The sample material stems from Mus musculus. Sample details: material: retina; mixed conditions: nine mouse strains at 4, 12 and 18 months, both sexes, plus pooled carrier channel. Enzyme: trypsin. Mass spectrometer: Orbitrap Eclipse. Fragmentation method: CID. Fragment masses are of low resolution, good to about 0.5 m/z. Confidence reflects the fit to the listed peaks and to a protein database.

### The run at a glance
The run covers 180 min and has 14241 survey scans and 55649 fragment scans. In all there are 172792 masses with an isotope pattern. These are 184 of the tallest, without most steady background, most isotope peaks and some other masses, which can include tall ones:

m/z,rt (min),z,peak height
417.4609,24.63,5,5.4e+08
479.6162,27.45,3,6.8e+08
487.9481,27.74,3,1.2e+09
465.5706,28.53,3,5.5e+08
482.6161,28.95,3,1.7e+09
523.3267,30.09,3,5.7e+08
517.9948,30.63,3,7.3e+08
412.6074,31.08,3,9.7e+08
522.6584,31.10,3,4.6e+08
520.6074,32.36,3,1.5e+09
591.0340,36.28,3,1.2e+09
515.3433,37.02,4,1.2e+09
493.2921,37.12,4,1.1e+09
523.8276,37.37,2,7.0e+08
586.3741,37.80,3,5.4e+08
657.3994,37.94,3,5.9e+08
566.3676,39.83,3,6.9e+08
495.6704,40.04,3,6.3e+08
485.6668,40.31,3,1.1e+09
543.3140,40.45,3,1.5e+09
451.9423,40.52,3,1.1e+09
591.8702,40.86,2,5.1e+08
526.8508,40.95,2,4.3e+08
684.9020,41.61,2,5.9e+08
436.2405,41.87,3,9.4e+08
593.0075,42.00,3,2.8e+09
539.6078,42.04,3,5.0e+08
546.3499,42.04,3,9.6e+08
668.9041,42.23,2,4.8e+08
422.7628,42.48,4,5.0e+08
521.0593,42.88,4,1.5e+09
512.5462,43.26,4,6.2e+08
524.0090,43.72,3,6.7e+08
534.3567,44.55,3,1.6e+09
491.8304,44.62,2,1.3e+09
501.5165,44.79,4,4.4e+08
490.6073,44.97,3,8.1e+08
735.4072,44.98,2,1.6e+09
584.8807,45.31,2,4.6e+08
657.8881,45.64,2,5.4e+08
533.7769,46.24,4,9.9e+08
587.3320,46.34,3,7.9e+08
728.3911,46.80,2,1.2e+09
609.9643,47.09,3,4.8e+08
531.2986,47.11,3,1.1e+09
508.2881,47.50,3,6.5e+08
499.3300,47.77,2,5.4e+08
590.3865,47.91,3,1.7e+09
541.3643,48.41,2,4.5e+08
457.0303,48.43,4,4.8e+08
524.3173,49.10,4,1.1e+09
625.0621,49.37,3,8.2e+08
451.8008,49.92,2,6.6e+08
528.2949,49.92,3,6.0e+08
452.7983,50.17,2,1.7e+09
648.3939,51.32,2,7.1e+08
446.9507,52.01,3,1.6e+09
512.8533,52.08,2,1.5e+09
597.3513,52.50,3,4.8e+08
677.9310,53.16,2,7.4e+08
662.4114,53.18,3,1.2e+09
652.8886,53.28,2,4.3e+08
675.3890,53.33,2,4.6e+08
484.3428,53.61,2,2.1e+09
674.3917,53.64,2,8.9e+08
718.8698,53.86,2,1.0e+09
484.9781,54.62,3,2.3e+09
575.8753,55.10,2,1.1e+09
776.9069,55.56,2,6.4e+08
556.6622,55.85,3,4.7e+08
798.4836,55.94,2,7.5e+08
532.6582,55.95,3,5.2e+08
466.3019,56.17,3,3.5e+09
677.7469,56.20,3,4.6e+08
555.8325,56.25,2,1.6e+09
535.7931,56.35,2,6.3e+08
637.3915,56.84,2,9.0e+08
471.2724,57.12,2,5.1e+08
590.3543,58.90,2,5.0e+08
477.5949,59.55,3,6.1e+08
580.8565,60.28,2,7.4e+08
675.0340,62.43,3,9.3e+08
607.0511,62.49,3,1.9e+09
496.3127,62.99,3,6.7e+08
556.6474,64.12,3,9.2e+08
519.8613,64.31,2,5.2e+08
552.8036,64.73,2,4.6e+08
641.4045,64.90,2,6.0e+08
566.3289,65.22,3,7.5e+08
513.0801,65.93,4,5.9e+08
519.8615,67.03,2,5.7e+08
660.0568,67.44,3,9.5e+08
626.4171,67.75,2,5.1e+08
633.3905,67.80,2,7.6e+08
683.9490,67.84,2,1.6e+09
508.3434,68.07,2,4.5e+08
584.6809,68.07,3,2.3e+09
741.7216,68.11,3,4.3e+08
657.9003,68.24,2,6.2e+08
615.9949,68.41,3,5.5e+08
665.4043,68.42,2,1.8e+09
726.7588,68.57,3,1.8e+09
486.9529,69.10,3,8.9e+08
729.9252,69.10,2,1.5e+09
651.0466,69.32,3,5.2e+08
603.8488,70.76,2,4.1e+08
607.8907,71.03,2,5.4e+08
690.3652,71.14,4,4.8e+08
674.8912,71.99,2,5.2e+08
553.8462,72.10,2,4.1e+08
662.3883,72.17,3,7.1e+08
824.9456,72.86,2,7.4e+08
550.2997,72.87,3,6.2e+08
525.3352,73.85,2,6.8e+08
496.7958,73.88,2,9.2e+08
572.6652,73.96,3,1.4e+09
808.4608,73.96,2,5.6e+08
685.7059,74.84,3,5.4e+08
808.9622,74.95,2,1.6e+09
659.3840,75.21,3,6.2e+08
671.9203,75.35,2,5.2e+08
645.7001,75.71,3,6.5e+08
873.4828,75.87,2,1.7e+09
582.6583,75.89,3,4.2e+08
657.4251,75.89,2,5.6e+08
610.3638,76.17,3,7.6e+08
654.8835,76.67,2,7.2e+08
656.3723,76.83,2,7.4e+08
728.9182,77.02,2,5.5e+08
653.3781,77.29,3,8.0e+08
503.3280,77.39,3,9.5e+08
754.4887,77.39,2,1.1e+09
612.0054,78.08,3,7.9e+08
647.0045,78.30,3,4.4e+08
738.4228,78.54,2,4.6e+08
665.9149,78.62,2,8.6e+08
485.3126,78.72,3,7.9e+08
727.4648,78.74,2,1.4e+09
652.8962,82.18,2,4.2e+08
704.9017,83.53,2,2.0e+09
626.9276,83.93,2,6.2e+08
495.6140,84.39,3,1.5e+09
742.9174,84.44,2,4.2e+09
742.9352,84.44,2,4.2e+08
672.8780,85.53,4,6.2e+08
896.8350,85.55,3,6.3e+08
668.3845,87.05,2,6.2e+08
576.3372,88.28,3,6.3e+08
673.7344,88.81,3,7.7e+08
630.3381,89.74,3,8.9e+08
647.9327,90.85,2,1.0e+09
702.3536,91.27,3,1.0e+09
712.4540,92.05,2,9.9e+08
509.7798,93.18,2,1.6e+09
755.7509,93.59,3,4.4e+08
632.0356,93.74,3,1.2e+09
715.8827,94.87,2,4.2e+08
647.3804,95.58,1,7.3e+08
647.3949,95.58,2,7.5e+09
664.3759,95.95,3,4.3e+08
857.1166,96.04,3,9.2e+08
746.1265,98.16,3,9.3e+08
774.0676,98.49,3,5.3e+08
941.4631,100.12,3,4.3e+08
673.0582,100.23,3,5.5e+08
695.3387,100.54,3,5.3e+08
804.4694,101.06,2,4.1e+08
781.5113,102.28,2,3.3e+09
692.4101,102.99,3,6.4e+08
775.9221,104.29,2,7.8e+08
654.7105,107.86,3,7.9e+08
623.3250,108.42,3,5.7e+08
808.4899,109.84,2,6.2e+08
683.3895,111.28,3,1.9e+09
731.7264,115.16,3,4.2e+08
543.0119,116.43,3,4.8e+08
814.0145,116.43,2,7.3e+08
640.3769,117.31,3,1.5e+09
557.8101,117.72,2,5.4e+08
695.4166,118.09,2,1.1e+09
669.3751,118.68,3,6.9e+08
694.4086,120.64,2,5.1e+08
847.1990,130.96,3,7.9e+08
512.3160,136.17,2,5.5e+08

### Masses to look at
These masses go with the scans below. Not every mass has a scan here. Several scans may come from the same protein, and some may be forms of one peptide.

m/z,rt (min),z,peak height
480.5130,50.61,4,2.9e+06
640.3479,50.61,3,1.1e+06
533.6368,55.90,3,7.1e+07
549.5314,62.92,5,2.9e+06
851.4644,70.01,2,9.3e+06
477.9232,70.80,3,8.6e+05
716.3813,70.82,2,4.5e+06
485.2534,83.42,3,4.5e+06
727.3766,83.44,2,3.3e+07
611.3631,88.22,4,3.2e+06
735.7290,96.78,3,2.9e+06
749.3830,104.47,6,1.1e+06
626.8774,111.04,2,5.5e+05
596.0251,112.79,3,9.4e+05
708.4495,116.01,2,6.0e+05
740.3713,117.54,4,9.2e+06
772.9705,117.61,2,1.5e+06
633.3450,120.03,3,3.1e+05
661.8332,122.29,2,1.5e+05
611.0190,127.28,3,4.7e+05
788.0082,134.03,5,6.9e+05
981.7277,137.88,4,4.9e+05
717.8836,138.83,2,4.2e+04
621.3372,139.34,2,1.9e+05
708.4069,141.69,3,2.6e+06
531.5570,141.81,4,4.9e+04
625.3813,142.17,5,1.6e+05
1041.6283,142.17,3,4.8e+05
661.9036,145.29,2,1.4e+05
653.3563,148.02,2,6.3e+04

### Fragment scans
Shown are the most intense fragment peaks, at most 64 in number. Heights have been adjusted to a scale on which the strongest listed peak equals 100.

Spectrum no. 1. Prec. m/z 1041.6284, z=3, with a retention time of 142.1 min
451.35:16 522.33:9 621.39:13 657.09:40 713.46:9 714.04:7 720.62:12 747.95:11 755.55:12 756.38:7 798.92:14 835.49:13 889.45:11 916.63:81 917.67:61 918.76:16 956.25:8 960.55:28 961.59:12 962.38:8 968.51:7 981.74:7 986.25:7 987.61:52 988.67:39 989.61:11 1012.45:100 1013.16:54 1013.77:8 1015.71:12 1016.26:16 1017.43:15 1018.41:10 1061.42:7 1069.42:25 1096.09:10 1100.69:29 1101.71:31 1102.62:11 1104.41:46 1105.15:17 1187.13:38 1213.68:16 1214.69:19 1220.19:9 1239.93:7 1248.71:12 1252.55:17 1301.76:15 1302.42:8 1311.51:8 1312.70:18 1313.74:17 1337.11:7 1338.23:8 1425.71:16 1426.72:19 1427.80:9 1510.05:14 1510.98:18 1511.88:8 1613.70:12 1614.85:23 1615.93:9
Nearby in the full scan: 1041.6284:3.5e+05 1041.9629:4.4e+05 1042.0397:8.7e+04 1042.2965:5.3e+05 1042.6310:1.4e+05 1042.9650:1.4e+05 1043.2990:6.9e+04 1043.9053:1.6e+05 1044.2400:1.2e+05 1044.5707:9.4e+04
Interpretation: (tmtpro)-EIDNLAGPVVLSTPAQLIAPVVVAK(tmtpro)
Match confidence: 0.99
Fragment annotation: 451.35 is y1 +K(tmtpro), 522.33 is y2 +A, 621.39 is y3 +V, 916.63 is y6 +PVV, 987.61 is y7 +A, 1100.69 is y8 +I, 1510.05 is y12, 755.55 is y12^2, 889.45 is b5, 960.55 is b6 +A, 1213.68 is b9 +GPV, 1312.70 is b10 +V, 657.09 is b10^2, 1425.71 is b11 +L, 1012.45 is b17^2, 1104.41 is b19^2 +IA, 1301.76 is b23^2, 747.95 is b12-H2O^2, 917.67 is y6 13C, 961.59 is b6 13C, 988.67 is y7 13C, 1313.74 is b10 13C

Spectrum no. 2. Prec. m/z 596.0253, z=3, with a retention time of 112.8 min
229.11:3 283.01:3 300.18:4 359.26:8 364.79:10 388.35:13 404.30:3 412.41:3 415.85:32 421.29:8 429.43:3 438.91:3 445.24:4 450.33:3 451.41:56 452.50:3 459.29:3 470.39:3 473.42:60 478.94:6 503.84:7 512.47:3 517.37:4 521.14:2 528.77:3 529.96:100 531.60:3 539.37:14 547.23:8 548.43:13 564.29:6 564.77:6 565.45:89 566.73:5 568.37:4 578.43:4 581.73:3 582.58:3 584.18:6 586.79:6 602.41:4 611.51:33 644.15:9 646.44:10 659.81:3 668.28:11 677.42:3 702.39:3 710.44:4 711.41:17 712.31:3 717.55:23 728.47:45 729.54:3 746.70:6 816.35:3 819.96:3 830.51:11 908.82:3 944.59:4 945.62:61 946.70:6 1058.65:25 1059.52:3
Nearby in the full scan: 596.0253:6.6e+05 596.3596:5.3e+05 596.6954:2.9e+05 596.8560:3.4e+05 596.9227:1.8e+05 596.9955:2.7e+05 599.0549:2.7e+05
Interpretation: (tmtpro)-VLEALDLYNK(tmtpro)
Match confidence: 0.99
Fragment annotation: 451.41 is y1 +K(tmtpro), 565.45 is y2 +N, 728.47 is y3 +Y, 364.79 is y3^2, 421.29 is y4^2 +L, 478.94 is y5^2 +D, 404.30 is b1 +(tmtpro)-V, 517.37 is b2 +L, 646.44 is b3 +E, 717.55 is b4 +A, 359.26 is b4^2, 830.51 is b5 +L, 415.85 is b5^2, 945.62 is b6 +D, 473.42 is b6^2, 1058.65 is b7 +L, 529.96 is b7^2, 611.51 is b8^2 +Y, 668.28 is b9^2 +N, 548.43 is y2-NH3, 710.44 is y3-H2O, 711.41 is y3-NH3, 452.50 is y1 13C, 712.31 is y3-NH3 13C, 729.54 is y3 13C, 946.70 is b6 13C, 1059.52 is b7 13C

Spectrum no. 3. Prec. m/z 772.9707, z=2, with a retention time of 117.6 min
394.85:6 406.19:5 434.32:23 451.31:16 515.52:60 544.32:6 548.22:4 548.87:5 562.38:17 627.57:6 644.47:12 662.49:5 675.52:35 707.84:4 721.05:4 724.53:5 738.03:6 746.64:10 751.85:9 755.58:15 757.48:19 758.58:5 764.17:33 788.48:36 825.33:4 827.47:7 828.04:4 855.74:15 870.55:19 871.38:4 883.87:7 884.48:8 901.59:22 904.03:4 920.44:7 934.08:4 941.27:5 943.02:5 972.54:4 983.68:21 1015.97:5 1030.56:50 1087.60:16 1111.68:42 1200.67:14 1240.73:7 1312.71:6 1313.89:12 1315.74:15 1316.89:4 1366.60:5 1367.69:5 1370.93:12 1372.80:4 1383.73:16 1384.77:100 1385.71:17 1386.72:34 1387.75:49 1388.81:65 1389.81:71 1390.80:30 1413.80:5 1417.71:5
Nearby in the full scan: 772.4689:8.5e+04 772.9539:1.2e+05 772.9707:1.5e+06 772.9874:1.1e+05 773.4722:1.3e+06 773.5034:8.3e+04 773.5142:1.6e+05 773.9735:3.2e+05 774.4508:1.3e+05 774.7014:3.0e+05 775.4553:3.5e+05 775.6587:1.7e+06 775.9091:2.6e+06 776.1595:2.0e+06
Interpretation: (tmtpro)-EQLILEGLLGR
Match confidence: 0.99
Fragment annotation: 515.52 is y5, 644.47 is y6 +E, 757.48 is y7 +L, 870.55 is y8 +I, 983.68 is y9 +L, 1111.68 is y10 +Q, 434.32 is b1 +(tmtpro)-E, 562.38 is b2 +Q, 675.52 is b3 +L, 788.48 is b4 +I, 901.59 is b5 +L, 1030.56 is b6 +E, 1087.60 is b7 +G, 1200.67 is b8 +L, 1313.89 is b9 +L, 1370.93 is b10 +G, 544.32 is b2-H2O, 884.48 is b5-NH3, 406.19 is a1, 764.17 is prec-H2O^2, 758.58 is y7 13C, 871.38 is y8 13C

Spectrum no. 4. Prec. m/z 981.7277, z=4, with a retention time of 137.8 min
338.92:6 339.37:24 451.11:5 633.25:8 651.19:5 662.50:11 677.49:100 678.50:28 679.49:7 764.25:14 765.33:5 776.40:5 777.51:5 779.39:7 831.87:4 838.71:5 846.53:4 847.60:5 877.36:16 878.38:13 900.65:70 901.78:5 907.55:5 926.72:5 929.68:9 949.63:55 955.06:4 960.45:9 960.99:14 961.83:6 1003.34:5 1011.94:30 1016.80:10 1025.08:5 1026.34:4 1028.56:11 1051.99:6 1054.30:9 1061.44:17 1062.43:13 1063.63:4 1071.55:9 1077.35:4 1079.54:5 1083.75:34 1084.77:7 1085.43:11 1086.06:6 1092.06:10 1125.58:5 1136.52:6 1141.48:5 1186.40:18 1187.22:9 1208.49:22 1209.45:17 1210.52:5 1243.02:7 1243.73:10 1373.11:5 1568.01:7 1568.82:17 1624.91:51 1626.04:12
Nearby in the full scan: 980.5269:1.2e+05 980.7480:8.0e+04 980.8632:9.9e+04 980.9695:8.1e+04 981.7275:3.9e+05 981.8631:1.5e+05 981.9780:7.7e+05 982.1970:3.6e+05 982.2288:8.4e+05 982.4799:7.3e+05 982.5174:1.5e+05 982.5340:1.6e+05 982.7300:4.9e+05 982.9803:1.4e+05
Interpretation: unidentified

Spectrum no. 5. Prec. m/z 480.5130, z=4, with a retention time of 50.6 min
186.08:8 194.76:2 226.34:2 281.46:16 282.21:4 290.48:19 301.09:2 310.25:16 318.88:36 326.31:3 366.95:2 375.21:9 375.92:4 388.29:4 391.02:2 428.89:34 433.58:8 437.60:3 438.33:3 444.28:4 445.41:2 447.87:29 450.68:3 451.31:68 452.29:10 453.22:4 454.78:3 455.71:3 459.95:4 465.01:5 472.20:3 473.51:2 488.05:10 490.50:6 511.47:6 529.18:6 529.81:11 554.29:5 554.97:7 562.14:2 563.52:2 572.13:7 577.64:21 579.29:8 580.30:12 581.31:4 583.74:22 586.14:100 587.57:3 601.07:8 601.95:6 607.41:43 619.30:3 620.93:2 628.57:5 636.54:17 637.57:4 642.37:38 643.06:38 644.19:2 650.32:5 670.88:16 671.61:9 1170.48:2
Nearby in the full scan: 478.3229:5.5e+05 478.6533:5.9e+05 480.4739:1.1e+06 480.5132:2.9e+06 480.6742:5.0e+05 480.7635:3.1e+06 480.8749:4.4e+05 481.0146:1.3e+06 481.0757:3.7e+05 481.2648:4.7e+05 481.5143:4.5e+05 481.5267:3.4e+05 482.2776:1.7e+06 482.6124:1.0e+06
Interpretation: (tmtpro)-C(cam)RQIYEEANK(tmtpro)
Match confidence: 0.99
Fragment annotation: 451.31 is y1 +K(tmtpro), 226.34 is y1^2, 636.54 is y3 +AN, 318.88 is y3^2, 447.87 is y5^2 +EE, 529.18 is y6^2 +Y, 586.14 is y7^2 +I, 375.21 is b3^2 +(tmtpro)-C(cam)RQ, 642.37 is b7^2, 619.30 is y3-NH3, 577.64 is b6^2 or y7-NH3^2, 452.29 is y1 13C, 637.57 is y3 13C

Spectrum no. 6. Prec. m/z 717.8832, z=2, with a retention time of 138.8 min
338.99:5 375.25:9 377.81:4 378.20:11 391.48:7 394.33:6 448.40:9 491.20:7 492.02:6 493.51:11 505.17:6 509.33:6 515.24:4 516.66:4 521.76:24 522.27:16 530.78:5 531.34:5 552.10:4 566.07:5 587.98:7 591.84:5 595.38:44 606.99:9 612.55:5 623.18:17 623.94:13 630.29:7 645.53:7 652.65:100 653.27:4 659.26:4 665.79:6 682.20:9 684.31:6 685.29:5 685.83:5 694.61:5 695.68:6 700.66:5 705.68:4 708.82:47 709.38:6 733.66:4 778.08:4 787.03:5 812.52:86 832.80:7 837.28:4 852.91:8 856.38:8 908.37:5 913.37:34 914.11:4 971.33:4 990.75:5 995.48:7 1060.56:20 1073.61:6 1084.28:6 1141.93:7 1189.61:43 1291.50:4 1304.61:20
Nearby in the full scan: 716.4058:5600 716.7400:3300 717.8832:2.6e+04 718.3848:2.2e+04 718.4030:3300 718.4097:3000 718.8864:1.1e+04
Interpretation: (tmtpro)-GFGFVTFENI
Match confidence: 0.99
Fragment annotation: 375.25 is y3 +ENI, 522.27 is y4 +F, 623.18 is y5 +T, 1073.61 is y9, 509.33 is b2 +(tmtpro)-GF, 812.52 is b5 +GFV, 913.37 is b6 +T, 1060.56 is b7 +F, 1189.61 is b8 +E, 505.17 is y4-NH3, 908.37 is y8-H2O, 491.20 is b2-H2O, 708.82 is prec-H2O^2

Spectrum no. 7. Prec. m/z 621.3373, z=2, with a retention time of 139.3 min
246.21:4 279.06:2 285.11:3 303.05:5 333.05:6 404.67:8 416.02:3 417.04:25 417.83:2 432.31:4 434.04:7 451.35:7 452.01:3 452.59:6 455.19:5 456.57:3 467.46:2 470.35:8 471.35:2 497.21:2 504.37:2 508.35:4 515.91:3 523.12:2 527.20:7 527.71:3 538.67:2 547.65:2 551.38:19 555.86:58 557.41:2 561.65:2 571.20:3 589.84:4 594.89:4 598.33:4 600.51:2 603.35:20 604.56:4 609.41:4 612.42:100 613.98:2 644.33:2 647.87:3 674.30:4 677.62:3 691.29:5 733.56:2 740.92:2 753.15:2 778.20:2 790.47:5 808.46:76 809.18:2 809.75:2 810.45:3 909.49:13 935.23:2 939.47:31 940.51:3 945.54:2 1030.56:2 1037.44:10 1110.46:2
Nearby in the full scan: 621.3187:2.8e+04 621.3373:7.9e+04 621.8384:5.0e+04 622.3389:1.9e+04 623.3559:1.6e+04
Interpretation: (tmtpro)-FVAWMNGL
Match confidence: 0.98
Fragment annotation: 303.05 is y3 +NGL, 691.29 is y6 +AWM, 551.38 is b2 +(tmtpro)-FV, 808.46 is b4 +AW, 939.47 is b5 +M, 1110.46 is b7 +NG, 285.11 is y3-H2O, 417.04 is y4-NH3, 603.35 is y5-NH3, 674.30 is y6-NH3, 612.42 is prec-H2O^2, 940.51 is b5 13C

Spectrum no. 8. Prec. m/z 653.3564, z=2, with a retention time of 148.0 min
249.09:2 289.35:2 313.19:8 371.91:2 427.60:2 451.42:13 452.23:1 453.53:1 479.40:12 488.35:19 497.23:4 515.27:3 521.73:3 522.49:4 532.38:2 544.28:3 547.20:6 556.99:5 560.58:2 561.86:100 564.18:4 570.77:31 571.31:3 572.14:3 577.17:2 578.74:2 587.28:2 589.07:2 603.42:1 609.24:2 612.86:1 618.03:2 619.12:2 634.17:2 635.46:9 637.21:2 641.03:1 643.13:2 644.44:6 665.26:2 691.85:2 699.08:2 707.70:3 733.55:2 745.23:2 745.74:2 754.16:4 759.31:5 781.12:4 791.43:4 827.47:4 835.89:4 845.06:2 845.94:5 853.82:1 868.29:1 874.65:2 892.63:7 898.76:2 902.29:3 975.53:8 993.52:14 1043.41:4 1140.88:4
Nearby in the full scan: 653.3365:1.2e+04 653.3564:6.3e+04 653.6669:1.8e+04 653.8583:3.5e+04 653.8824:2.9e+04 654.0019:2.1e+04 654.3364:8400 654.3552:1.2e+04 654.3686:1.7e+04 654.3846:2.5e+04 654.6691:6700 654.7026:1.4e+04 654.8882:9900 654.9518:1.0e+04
Interpretation: (tmtpro)-IEPFTTFF
Match confidence: 0.85
Next best: something unlisted 0.15
Fragment annotation: 313.19 is y2 +FF, 515.27 is y4 +TT, 759.31 is y6 +PF, 547.20 is b2 +(tmtpro)-IE, 791.43 is b4 +PF, 892.63 is b5 +T, 993.52 is b6 +T, 497.23 is y4-H2O, 975.53 is b6-H2O

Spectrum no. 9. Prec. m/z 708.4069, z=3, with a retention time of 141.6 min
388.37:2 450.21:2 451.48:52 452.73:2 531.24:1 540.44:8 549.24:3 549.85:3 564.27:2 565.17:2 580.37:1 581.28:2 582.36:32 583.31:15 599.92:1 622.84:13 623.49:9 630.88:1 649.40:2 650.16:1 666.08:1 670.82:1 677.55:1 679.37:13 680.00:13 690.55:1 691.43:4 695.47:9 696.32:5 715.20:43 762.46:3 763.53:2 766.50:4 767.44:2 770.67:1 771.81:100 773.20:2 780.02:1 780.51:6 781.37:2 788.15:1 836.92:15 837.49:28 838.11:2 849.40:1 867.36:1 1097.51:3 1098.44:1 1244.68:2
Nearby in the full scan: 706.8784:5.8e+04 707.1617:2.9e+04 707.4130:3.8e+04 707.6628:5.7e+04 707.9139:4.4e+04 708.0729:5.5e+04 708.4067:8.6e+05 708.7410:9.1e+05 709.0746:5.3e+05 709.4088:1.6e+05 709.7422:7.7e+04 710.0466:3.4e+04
Interpretation: (tmtpro)-FQSISTEFLALMK(tmtpro)
Match confidence: 0.99
Fragment annotation: 451.48 is y1 +K(tmtpro), 582.36 is y2 +M, 695.47 is y3 +L, 766.50 is y4 +A, 780.51 is b4, 1097.51 is b7 +STE, 549.24 is b7^2, 1244.68 is b8 +F, 622.84 is b8^2, 679.37 is b9^2 +L, 715.20 is b10^2 +A, 771.81 is b11^2 +L, 564.27 is y2-H2O, 540.44 is b7-H2O^2, 836.92 is b12^2 or y12^2, 583.31 is y2 13C, 696.32 is y3 13C, 767.44 is y4 13C, 781.37 is b4 13C, 1098.44 is b7 13C

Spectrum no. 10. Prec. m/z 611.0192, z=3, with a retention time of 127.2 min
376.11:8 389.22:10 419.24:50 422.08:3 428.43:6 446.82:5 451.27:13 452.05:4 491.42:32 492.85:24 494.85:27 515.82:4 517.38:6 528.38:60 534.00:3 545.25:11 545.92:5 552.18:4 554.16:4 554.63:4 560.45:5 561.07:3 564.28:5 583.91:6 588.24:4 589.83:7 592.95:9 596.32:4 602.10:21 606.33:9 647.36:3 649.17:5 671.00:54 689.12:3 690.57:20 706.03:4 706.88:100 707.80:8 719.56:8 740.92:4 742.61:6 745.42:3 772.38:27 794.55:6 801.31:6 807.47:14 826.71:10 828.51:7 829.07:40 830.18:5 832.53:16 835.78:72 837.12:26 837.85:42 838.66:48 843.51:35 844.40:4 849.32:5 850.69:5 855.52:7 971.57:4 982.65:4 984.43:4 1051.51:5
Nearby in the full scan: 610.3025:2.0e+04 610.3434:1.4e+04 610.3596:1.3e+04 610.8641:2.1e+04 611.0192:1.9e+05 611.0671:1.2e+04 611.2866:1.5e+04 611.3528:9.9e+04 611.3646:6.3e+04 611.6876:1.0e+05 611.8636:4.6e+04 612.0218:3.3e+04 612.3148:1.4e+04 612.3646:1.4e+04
Interpretation: (tmtpro)-ADDLLRPVLDMLR
Match confidence: 0.99
Fragment annotation: 419.24 is y3 +MLR, 647.36 is y5 +LD, 843.51 is y7 +PV, 671.00 is y11^2, 606.33 is b3 +(tmtpro)-ADD, 832.53 is b5 +LL, 494.85 is b6^2 +R, 592.95 is b8^2 +PV, 706.88 is b10^2 +LD, 772.38 is b11^2 +M, 829.07 is b12^2 +L, 491.42 is b2 or y8-H2O^2, 844.40 is y7 13C

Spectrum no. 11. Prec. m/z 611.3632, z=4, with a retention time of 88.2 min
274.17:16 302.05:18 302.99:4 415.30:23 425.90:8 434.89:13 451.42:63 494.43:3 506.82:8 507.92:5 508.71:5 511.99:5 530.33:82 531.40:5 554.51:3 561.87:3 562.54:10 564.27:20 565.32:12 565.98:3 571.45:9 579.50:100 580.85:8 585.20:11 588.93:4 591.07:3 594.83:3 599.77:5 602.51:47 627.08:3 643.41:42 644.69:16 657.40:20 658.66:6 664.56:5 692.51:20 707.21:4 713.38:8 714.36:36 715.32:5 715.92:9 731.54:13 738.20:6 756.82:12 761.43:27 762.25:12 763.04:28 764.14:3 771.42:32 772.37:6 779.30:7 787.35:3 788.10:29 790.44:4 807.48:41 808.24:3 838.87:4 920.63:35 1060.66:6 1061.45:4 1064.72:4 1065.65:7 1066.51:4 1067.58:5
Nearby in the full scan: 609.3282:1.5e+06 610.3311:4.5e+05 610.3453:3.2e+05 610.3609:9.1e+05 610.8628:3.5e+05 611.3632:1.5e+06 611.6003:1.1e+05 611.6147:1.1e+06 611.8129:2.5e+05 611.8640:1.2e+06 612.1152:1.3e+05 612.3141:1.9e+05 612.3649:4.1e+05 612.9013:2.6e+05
Interpretation: (tmtpro)-ILLSHFNWDK(tmtpro)EK(tmtpro)
Match confidence: 0.99
Fragment annotation: 451.42 is y1 +K(tmtpro), 506.82 is y3^2 +K(tmtpro)E, 657.40 is y5^2 +WD, 714.36 is y6^2 +N, 788.10 is y7^2 +F, 571.45 is y8^3 +H, 644.69 is b3 +(tmtpro)-ILL, 731.54 is b4 +S, 434.89 is b5^2 +H, 658.66 is b8^2 +FNW, 715.92 is b9^2 +D, 562.54 is y2-H2O

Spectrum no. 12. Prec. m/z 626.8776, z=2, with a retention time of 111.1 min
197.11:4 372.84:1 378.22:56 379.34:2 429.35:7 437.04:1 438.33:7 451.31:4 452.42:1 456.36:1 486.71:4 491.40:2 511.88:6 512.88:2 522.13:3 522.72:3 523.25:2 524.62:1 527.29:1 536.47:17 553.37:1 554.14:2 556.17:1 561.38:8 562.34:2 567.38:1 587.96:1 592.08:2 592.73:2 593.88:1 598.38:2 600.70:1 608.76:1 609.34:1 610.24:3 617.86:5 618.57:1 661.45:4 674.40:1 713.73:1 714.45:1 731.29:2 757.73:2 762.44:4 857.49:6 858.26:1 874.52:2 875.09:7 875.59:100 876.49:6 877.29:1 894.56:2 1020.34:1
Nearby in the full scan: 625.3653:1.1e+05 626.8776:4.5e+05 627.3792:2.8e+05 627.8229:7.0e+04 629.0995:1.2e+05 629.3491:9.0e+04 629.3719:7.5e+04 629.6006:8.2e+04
Interpretation: (tmtpro)-ASVVTLPVY
Match confidence: 0.99
Fragment annotation: 378.22 is y3 +PVY, 661.45 is b4, 762.44 is b5 +T, 875.59 is b6 +L, 536.47 is b8^2 +PV, 857.49 is b6-H2O, 617.86 is prec-H2O^2, 379.34 is y3 13C, 876.49 is b6 13C

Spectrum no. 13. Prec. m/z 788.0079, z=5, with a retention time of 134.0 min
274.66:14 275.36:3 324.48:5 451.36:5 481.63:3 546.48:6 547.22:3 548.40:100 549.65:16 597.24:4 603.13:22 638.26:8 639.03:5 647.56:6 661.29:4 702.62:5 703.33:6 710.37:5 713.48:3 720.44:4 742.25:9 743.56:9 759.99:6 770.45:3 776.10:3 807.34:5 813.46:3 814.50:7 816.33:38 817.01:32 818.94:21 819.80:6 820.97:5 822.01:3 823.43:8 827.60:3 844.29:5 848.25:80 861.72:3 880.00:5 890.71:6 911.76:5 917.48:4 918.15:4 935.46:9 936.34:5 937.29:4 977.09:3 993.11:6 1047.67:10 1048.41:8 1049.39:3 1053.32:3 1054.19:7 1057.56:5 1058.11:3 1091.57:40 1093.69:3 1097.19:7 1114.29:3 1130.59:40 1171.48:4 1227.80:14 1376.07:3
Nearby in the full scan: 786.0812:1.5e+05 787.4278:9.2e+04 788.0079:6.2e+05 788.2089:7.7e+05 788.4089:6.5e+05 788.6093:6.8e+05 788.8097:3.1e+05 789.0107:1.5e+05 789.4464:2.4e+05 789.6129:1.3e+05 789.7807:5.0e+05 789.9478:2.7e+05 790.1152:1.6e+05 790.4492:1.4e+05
Interpretation: (tmtpro)-GEAVDEGEIAENLPEQEILIQSVC(cam)ETMVPK(tmtpro)
Match confidence: 0.90
Fragment annotation: 451.36 is y1 +K(tmtpro), 548.40 is y2 +P, 274.66 is y2^2, 647.56 is y3 +V, 742.25 is y10^2, 661.29 is b4, 1091.57 is b8, 603.13 is b9^2 +I, 638.26 is b10^2 +A, 816.33 is b13^2 +ENL, 1058.11 is b17^2, 1227.80 is b20^2 +ILI

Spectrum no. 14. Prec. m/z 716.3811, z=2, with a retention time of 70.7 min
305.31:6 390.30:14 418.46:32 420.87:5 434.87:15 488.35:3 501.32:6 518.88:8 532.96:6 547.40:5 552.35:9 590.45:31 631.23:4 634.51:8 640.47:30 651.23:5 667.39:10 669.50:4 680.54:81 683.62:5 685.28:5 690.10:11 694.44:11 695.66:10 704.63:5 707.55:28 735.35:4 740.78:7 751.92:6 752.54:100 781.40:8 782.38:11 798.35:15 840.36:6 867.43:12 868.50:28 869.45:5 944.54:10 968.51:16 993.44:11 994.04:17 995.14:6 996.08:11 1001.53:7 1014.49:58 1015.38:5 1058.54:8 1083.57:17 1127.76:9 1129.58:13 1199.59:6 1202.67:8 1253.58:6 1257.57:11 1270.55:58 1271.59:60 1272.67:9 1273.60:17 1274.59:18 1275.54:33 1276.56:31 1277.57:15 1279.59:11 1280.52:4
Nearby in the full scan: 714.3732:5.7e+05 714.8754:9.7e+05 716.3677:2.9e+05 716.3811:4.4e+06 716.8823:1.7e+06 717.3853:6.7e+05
Interpretation: (tmtpro)-IFDTYGGAQR
Match confidence: 0.99
Fragment annotation: 488.35 is y5, 651.23 is y6 +Y, 752.54 is y7 +T, 867.43 is y8 +D, 1014.49 is y9 +F, 418.46 is b1 +(tmtpro)-I, 680.54 is b3 +FD, 781.40 is b4 +T, 944.54 is b5 +Y, 1001.53 is b6 +G, 1058.54 is b7 +G, 1129.58 is b8 +A, 1257.57 is b9 +Q, 735.35 is y7-NH3, 547.40 is b2-H2O, 390.30 is a1, 707.55 is prec-H2O^2, 1015.38 is y9 13C

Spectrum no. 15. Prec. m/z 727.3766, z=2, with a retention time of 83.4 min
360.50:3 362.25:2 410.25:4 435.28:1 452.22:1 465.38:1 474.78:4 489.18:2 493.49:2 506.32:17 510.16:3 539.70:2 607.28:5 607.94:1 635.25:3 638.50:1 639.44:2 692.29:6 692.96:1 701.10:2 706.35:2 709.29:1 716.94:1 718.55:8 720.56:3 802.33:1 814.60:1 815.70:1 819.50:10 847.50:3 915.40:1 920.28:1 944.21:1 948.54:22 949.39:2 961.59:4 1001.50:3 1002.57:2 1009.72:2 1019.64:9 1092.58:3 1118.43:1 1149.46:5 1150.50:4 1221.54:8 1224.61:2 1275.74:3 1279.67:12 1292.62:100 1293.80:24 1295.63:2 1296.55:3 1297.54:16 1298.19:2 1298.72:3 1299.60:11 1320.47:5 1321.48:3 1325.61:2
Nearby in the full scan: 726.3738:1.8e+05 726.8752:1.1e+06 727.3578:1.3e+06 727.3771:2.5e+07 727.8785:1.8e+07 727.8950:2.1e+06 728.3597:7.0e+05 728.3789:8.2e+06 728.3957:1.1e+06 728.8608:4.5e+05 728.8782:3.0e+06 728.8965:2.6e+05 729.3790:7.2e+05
Interpretation: (tmtpro)-GMNIVEAMER
Match confidence: 0.99
Fragment annotation: 435.28 is y3 +MER, 506.32 is y4 +A, 635.25 is y5 +E, 847.50 is y7 +IV, 961.59 is y8 +N, 1092.58 is y9 +M, 607.28 is b3 +(tmtpro)-GMN, 720.56 is b4 +I, 819.50 is b5 +V, 948.54 is b6 +E, 1019.64 is b7 +A, 1279.67 is b9 +ME, 489.18 is y4-NH3, 1001.50 is b7-H2O, 718.55 is prec-H2O^2, 949.39 is b6 13C

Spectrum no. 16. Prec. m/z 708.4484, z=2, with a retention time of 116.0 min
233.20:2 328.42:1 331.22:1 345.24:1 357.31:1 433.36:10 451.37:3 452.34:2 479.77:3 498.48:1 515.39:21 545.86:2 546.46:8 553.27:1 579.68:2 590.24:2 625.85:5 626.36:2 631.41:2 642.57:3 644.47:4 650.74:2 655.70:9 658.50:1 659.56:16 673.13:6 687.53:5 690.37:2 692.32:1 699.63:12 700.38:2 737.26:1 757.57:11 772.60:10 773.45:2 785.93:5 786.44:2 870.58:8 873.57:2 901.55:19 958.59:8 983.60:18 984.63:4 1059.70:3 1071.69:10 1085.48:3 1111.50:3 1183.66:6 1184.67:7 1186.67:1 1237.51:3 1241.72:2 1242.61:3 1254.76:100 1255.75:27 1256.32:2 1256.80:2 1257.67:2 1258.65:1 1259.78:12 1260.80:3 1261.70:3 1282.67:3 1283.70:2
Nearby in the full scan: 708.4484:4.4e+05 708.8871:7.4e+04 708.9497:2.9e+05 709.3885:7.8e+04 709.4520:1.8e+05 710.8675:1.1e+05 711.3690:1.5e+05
Compared with scan 3, the neutral mass is about 129.04 Da lighter. The peaks in common include scan 3's y5, y6, y7, y8 and y9. Moved by the same mass: scan 3's b2 to 433.36 (b1 here), b3 to 546.46 (b2 here), b4 to 659.56 (b3 here), b5 to 772.60 (b4 here), b6 to 901.55 (b5 here).
Interpretation: (tmtpro)-QLILEGLLGR
Match confidence: 0.99
Fragment annotation: 345.24 is y3 +LGR, 515.39 is y5 +GL, 644.47 is y6 +E, 757.57 is y7 +L, 870.58 is y8 +I, 983.60 is y9 +L, 433.36 is b1 +(tmtpro)-Q, 546.46 is b2 +L, 659.56 is b3 +I, 772.60 is b4 +L, 901.55 is b5 +E, 958.59 is b6 +G, 1071.69 is b7 +L, 1184.67 is b8 +L, 626.36 is y6-H2O, 642.57 is b3-NH3, 631.41 is a3, 699.63 is prec-H2O^2, 773.45 is b4 13C, 984.63 is y9 13C

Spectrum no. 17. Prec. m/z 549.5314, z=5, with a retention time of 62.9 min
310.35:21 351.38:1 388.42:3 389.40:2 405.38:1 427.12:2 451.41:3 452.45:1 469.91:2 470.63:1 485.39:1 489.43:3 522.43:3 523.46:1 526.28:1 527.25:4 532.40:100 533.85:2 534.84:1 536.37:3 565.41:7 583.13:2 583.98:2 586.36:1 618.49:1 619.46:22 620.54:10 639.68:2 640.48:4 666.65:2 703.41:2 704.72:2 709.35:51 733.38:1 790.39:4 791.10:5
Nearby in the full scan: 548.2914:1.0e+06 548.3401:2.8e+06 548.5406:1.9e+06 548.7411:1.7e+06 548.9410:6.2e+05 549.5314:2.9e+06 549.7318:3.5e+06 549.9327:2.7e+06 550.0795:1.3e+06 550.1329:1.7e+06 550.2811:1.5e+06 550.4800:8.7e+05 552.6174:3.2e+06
Interpretation: (tmtpro)-ARPEPNPVIEGDLK(tmtpro)PAK(tmtpro)
Match confidence: 0.99
Fragment annotation: 451.41 is y1 +K(tmtpro), 522.43 is y2 +A, 619.46 is y3 +P, 310.35 is y3^2, 527.25 is y9^3, 532.40 is b2 +(tmtpro)-AR, 709.35 is b14^3, 523.46 is y2 13C, 620.54 is y3 13C

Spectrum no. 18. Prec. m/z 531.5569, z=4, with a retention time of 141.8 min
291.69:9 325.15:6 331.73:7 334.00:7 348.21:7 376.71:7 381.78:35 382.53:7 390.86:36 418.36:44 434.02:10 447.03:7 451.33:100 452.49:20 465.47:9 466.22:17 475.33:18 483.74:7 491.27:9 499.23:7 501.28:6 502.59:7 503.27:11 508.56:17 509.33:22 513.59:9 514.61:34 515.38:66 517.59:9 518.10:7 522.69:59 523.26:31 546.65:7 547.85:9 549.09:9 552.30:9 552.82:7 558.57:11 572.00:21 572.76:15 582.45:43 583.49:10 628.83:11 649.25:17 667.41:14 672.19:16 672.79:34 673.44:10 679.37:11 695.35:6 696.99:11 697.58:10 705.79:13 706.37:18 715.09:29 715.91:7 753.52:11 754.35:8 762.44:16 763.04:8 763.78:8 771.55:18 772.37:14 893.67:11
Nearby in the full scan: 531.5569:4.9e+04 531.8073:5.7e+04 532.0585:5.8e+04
The same neutral mass as scan 9, at another charge and at about the same time. Recurring here: that scan's b9^2, b10^2, b11^2, y1, y2 and y3.
Interpretation: (tmtpro)-FQSISTEFLALMK(tmtpro)
Match confidence: 0.99
Fragment annotation: 451.33 is y1 +K(tmtpro), 582.45 is y2 +M, 695.35 is y3 +L, 348.21 is y3^2, 628.83 is y8^2, 672.79 is y9^2 +S, 667.41 is b3 +(tmtpro)-FQS, 679.37 is b9^2, 715.09 is b10^2 +A, 771.55 is b11^2 +L, 552.30 is a2, 762.44 is b4-H2O or b11-H2O^2, 452.49 is y1 13C, 583.49 is y2 13C

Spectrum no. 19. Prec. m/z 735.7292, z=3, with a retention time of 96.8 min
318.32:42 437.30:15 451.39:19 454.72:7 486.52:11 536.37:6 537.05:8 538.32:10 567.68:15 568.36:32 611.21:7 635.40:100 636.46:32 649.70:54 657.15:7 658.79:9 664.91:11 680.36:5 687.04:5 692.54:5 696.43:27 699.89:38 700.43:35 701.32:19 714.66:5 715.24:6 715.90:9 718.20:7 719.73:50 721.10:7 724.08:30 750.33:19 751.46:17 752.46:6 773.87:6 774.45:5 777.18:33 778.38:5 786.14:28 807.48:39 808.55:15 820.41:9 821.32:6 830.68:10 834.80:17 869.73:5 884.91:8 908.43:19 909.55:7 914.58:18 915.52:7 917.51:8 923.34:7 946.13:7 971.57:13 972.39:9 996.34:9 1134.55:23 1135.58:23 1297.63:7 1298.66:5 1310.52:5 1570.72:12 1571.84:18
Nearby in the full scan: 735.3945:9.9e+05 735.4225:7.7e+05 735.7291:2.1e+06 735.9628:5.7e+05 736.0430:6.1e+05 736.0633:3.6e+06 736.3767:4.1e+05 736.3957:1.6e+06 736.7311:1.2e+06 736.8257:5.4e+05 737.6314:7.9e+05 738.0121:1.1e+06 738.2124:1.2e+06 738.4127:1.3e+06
Interpretation: (tmtpro)-VLYAYGYYTGDPSK(tmtpro)
Match confidence: 0.99
Fragment annotation: 451.39 is y1 +K(tmtpro), 538.32 is y2 +S, 635.40 is y3 +P, 318.32 is y3^2, 750.33 is y4 +D, 807.48 is y5 +G, 908.43 is y6 +T, 454.72 is y6^2, 536.37 is y7^2 +Y, 680.36 is b3 +(tmtpro)-VLY, 914.58 is b5 +AY, 971.57 is b6 +G, 486.52 is b6^2, 1134.55 is b7 +Y, 567.68 is b7^2, 1297.63 is b8 +Y, 649.70 is b8^2, 699.89 is b9^2 +T, 1570.72 is b11 +GD, 786.14 is b11^2, 834.80 is b12^2 +P, 777.18 is b11-H2O^2, 636.46 is y3 13C, 808.55 is y5 13C, 909.55 is y6 13C, 915.52 is b5 13C, 972.39 is b6 13C, 1298.66 is b8 13C

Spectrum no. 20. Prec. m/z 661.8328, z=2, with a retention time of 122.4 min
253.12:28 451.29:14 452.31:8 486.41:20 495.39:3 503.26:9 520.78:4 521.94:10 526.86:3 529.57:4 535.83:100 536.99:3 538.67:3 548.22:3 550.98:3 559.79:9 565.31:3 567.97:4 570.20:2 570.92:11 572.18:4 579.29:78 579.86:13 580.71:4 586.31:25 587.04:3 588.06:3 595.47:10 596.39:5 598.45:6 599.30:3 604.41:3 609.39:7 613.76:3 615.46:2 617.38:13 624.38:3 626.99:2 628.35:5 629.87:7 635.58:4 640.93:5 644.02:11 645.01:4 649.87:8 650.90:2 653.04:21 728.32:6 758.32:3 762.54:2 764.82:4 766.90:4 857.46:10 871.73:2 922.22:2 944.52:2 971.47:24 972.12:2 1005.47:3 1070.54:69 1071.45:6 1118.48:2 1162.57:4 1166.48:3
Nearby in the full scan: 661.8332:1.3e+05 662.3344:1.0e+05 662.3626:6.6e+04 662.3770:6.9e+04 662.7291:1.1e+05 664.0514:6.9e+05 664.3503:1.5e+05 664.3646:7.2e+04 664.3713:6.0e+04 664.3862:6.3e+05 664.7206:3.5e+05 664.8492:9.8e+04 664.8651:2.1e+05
Interpretation: (tmtpro)-FFEENVSF
Match confidence: 0.99
Fragment annotation: 253.12 is y2 +SF, 595.47 is y5 +ENV, 452.31 is b1 +(tmtpro)-F, 728.32 is b3 +FE, 857.46 is b4 +E, 971.47 is b5 +N, 1070.54 is b6 +V, 653.04 is prec-H2O^2, 596.39 is y5 13C, 1071.45 is b6 13C

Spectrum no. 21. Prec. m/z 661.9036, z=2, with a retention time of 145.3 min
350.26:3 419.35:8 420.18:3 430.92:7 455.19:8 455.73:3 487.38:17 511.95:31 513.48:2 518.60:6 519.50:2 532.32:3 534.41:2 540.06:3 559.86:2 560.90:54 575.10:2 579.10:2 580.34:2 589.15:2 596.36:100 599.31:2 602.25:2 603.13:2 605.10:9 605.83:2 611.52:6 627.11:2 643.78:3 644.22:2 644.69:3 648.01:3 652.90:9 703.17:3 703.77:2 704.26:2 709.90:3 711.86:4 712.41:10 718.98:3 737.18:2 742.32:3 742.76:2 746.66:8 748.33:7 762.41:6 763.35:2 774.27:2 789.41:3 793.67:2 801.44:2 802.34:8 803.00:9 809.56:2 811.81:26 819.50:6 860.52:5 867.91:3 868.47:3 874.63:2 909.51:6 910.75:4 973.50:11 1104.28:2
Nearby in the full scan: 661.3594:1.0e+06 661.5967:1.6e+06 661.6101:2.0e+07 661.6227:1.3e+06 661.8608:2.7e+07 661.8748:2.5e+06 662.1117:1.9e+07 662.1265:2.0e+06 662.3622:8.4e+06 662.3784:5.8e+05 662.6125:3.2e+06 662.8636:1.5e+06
Interpretation: (tmtpro)-GAVGSLALFAL
Match confidence: 0.80
Next best: something unlisted 0.20
Fragment annotation: 350.26 is y3 +FAL, 534.41 is y5 +AL, 532.32 is b3 +(tmtpro)-GAV, 789.41 is b6 +GSL, 860.52 is b7 +A, 973.50 is b8 +L, 652.90 is prec-H2O^2

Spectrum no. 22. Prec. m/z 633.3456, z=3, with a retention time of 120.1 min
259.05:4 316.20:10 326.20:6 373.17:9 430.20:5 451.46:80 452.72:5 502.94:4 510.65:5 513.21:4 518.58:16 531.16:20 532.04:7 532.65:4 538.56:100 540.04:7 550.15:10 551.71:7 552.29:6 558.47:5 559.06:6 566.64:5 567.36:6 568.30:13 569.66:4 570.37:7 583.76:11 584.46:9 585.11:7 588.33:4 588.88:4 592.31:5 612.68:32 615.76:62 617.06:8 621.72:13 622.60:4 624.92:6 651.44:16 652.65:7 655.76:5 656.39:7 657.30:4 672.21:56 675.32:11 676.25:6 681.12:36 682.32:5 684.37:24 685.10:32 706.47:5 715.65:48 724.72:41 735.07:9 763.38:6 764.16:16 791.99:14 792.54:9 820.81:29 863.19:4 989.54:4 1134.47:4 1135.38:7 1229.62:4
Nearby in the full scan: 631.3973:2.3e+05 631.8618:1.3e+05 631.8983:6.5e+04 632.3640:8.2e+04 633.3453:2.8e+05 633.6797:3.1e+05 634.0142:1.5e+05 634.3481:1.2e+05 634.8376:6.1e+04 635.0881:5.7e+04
Interpretation: not identified

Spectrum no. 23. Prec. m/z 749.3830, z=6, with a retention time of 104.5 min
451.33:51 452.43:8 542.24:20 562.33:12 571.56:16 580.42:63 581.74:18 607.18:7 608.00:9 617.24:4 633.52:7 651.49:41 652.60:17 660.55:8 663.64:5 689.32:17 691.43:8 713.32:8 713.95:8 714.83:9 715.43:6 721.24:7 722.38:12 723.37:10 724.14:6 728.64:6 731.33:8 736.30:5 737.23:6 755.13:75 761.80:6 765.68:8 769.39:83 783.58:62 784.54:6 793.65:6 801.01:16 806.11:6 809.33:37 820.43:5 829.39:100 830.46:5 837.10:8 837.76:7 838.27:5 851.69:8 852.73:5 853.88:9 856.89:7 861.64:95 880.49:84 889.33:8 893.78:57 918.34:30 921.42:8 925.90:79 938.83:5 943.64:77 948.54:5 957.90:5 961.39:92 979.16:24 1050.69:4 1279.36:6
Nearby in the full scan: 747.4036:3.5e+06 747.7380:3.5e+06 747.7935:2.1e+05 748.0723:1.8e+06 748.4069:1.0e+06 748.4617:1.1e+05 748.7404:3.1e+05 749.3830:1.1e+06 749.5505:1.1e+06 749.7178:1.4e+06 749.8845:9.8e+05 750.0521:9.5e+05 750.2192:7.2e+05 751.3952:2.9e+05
Interpretation: (tmtpro)-EHPWEVMPDLYFYRDPEEIEK(tmtpro)EEQAAAEK(tmtpro)
Match confidence: 0.99
Fragment annotation: 451.33 is y1 +K(tmtpro), 580.42 is y2 +E, 651.49 is y3 +A, 722.38 is y4 +A, 793.65 is y5 +A, 1050.69 is y7 +EQ, 542.24 is b6^2, 713.32 is b9^2 +MPD, 851.69 is b11^2 +LY, 880.49 is b18^3, 562.33 is y2-H2O, 633.52 is y3-H2O, 452.43 is y1 13C, 652.60 is y3 13C

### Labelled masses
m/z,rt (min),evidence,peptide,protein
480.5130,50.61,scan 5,(tmtpro)-C(cam)RQIYEEANK(tmtpro),Crnkl1
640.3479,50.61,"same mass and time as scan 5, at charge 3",(tmtpro)-C(cam)RQIYEEANK(tmtpro),Crnkl1
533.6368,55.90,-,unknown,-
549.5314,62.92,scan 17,(tmtpro)-ARPEPNPVIEGDLK(tmtpro)PAK(tmtpro),Ndufa8
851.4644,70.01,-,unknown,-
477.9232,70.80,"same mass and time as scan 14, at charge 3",(tmtpro)-IFDTYGGAQR,Elmod2
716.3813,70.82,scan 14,(tmtpro)-IFDTYGGAQR,Elmod2
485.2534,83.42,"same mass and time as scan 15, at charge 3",(tmtpro)-GMNIVEAMER,Ppia
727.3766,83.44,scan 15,(tmtpro)-GMNIVEAMER,Ppia
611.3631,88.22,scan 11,(tmtpro)-ILLSHFNWDK(tmtpro)EK(tmtpro),Arih1
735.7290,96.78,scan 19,(tmtpro)-VLYAYGYYTGDPSK(tmtpro),Mgst3
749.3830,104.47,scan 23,(tmtpro)-EHPWEVMPDLYFYRDPEEIEK(tmtpro)EEQAAAEK(tmtpro),Rpsa
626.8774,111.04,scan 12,(tmtpro)-ASVVTLPVY,Dync1h1
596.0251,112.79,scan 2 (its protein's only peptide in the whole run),(tmtpro)-VLEALDLYNK(tmtpro),Stam2 (rests on one peptide)
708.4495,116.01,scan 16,(tmtpro)-QLILEGLLGR,Hdac6
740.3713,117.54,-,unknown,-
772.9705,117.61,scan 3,(tmtpro)-EQLILEGLLGR,Hdac6
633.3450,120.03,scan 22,unknown,-
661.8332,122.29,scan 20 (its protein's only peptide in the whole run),(tmtpro)-FFEENVSF,Nek4 (rests on one peptide)
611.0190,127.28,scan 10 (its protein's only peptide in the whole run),(tmtpro)-ADDLLRPVLDMLR,Akap17a (rests on one peptide)
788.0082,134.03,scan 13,(tmtpro)-GEAVDEGEIAENLPEQEILIQSVC(cam)ETMVPK(tmtpro),Dync1h1
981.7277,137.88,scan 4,unknown,-
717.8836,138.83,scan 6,(tmtpro)-GFGFVTFENI,Cirbp
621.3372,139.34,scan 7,(tmtpro)-FVAWMNGL,Dync1h1
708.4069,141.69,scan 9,(tmtpro)-FQSISTEFLALMK(tmtpro),Dync1h1
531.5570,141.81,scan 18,(tmtpro)-FQSISTEFLALMK(tmtpro),Dync1h1
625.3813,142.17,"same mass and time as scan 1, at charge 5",(tmtpro)-EIDNLAGPVVLSTPAQLIAPVVVAK(tmtpro),Nbea
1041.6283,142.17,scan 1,(tmtpro)-EIDNLAGPVVLSTPAQLIAPVVVAK(tmtpro),Nbea
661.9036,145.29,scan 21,(tmtpro)-GAVGSLALFAL (uncertain),"Mgst3, if the peptide is right"
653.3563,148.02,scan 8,(tmtpro)-IEPFTTFF,Nbea

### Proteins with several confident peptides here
- Scans 1 and 8: 2 peptides of Neurobeachin (Nbea, Q9EPN1). These scans cover residues 2134-2158 and 2382-2389 of its 2936 residues.
- Scans 3 and 16: 2 peptides of Protein deacetylase HDAC6 (Hdac6, Q9Z2V5). These scans cover residues 116-126 of its 1149 residues.
- Scans 7, 9, 12, 13 and 18: 4 peptides of Cytoplasmic dynein 1 heavy chain 1 (Dync1h1, Q9JHU4). These scans cover residues 1566-1578, 2117-2146, 2947-2954 and 4600-4608 of its 4644 residues.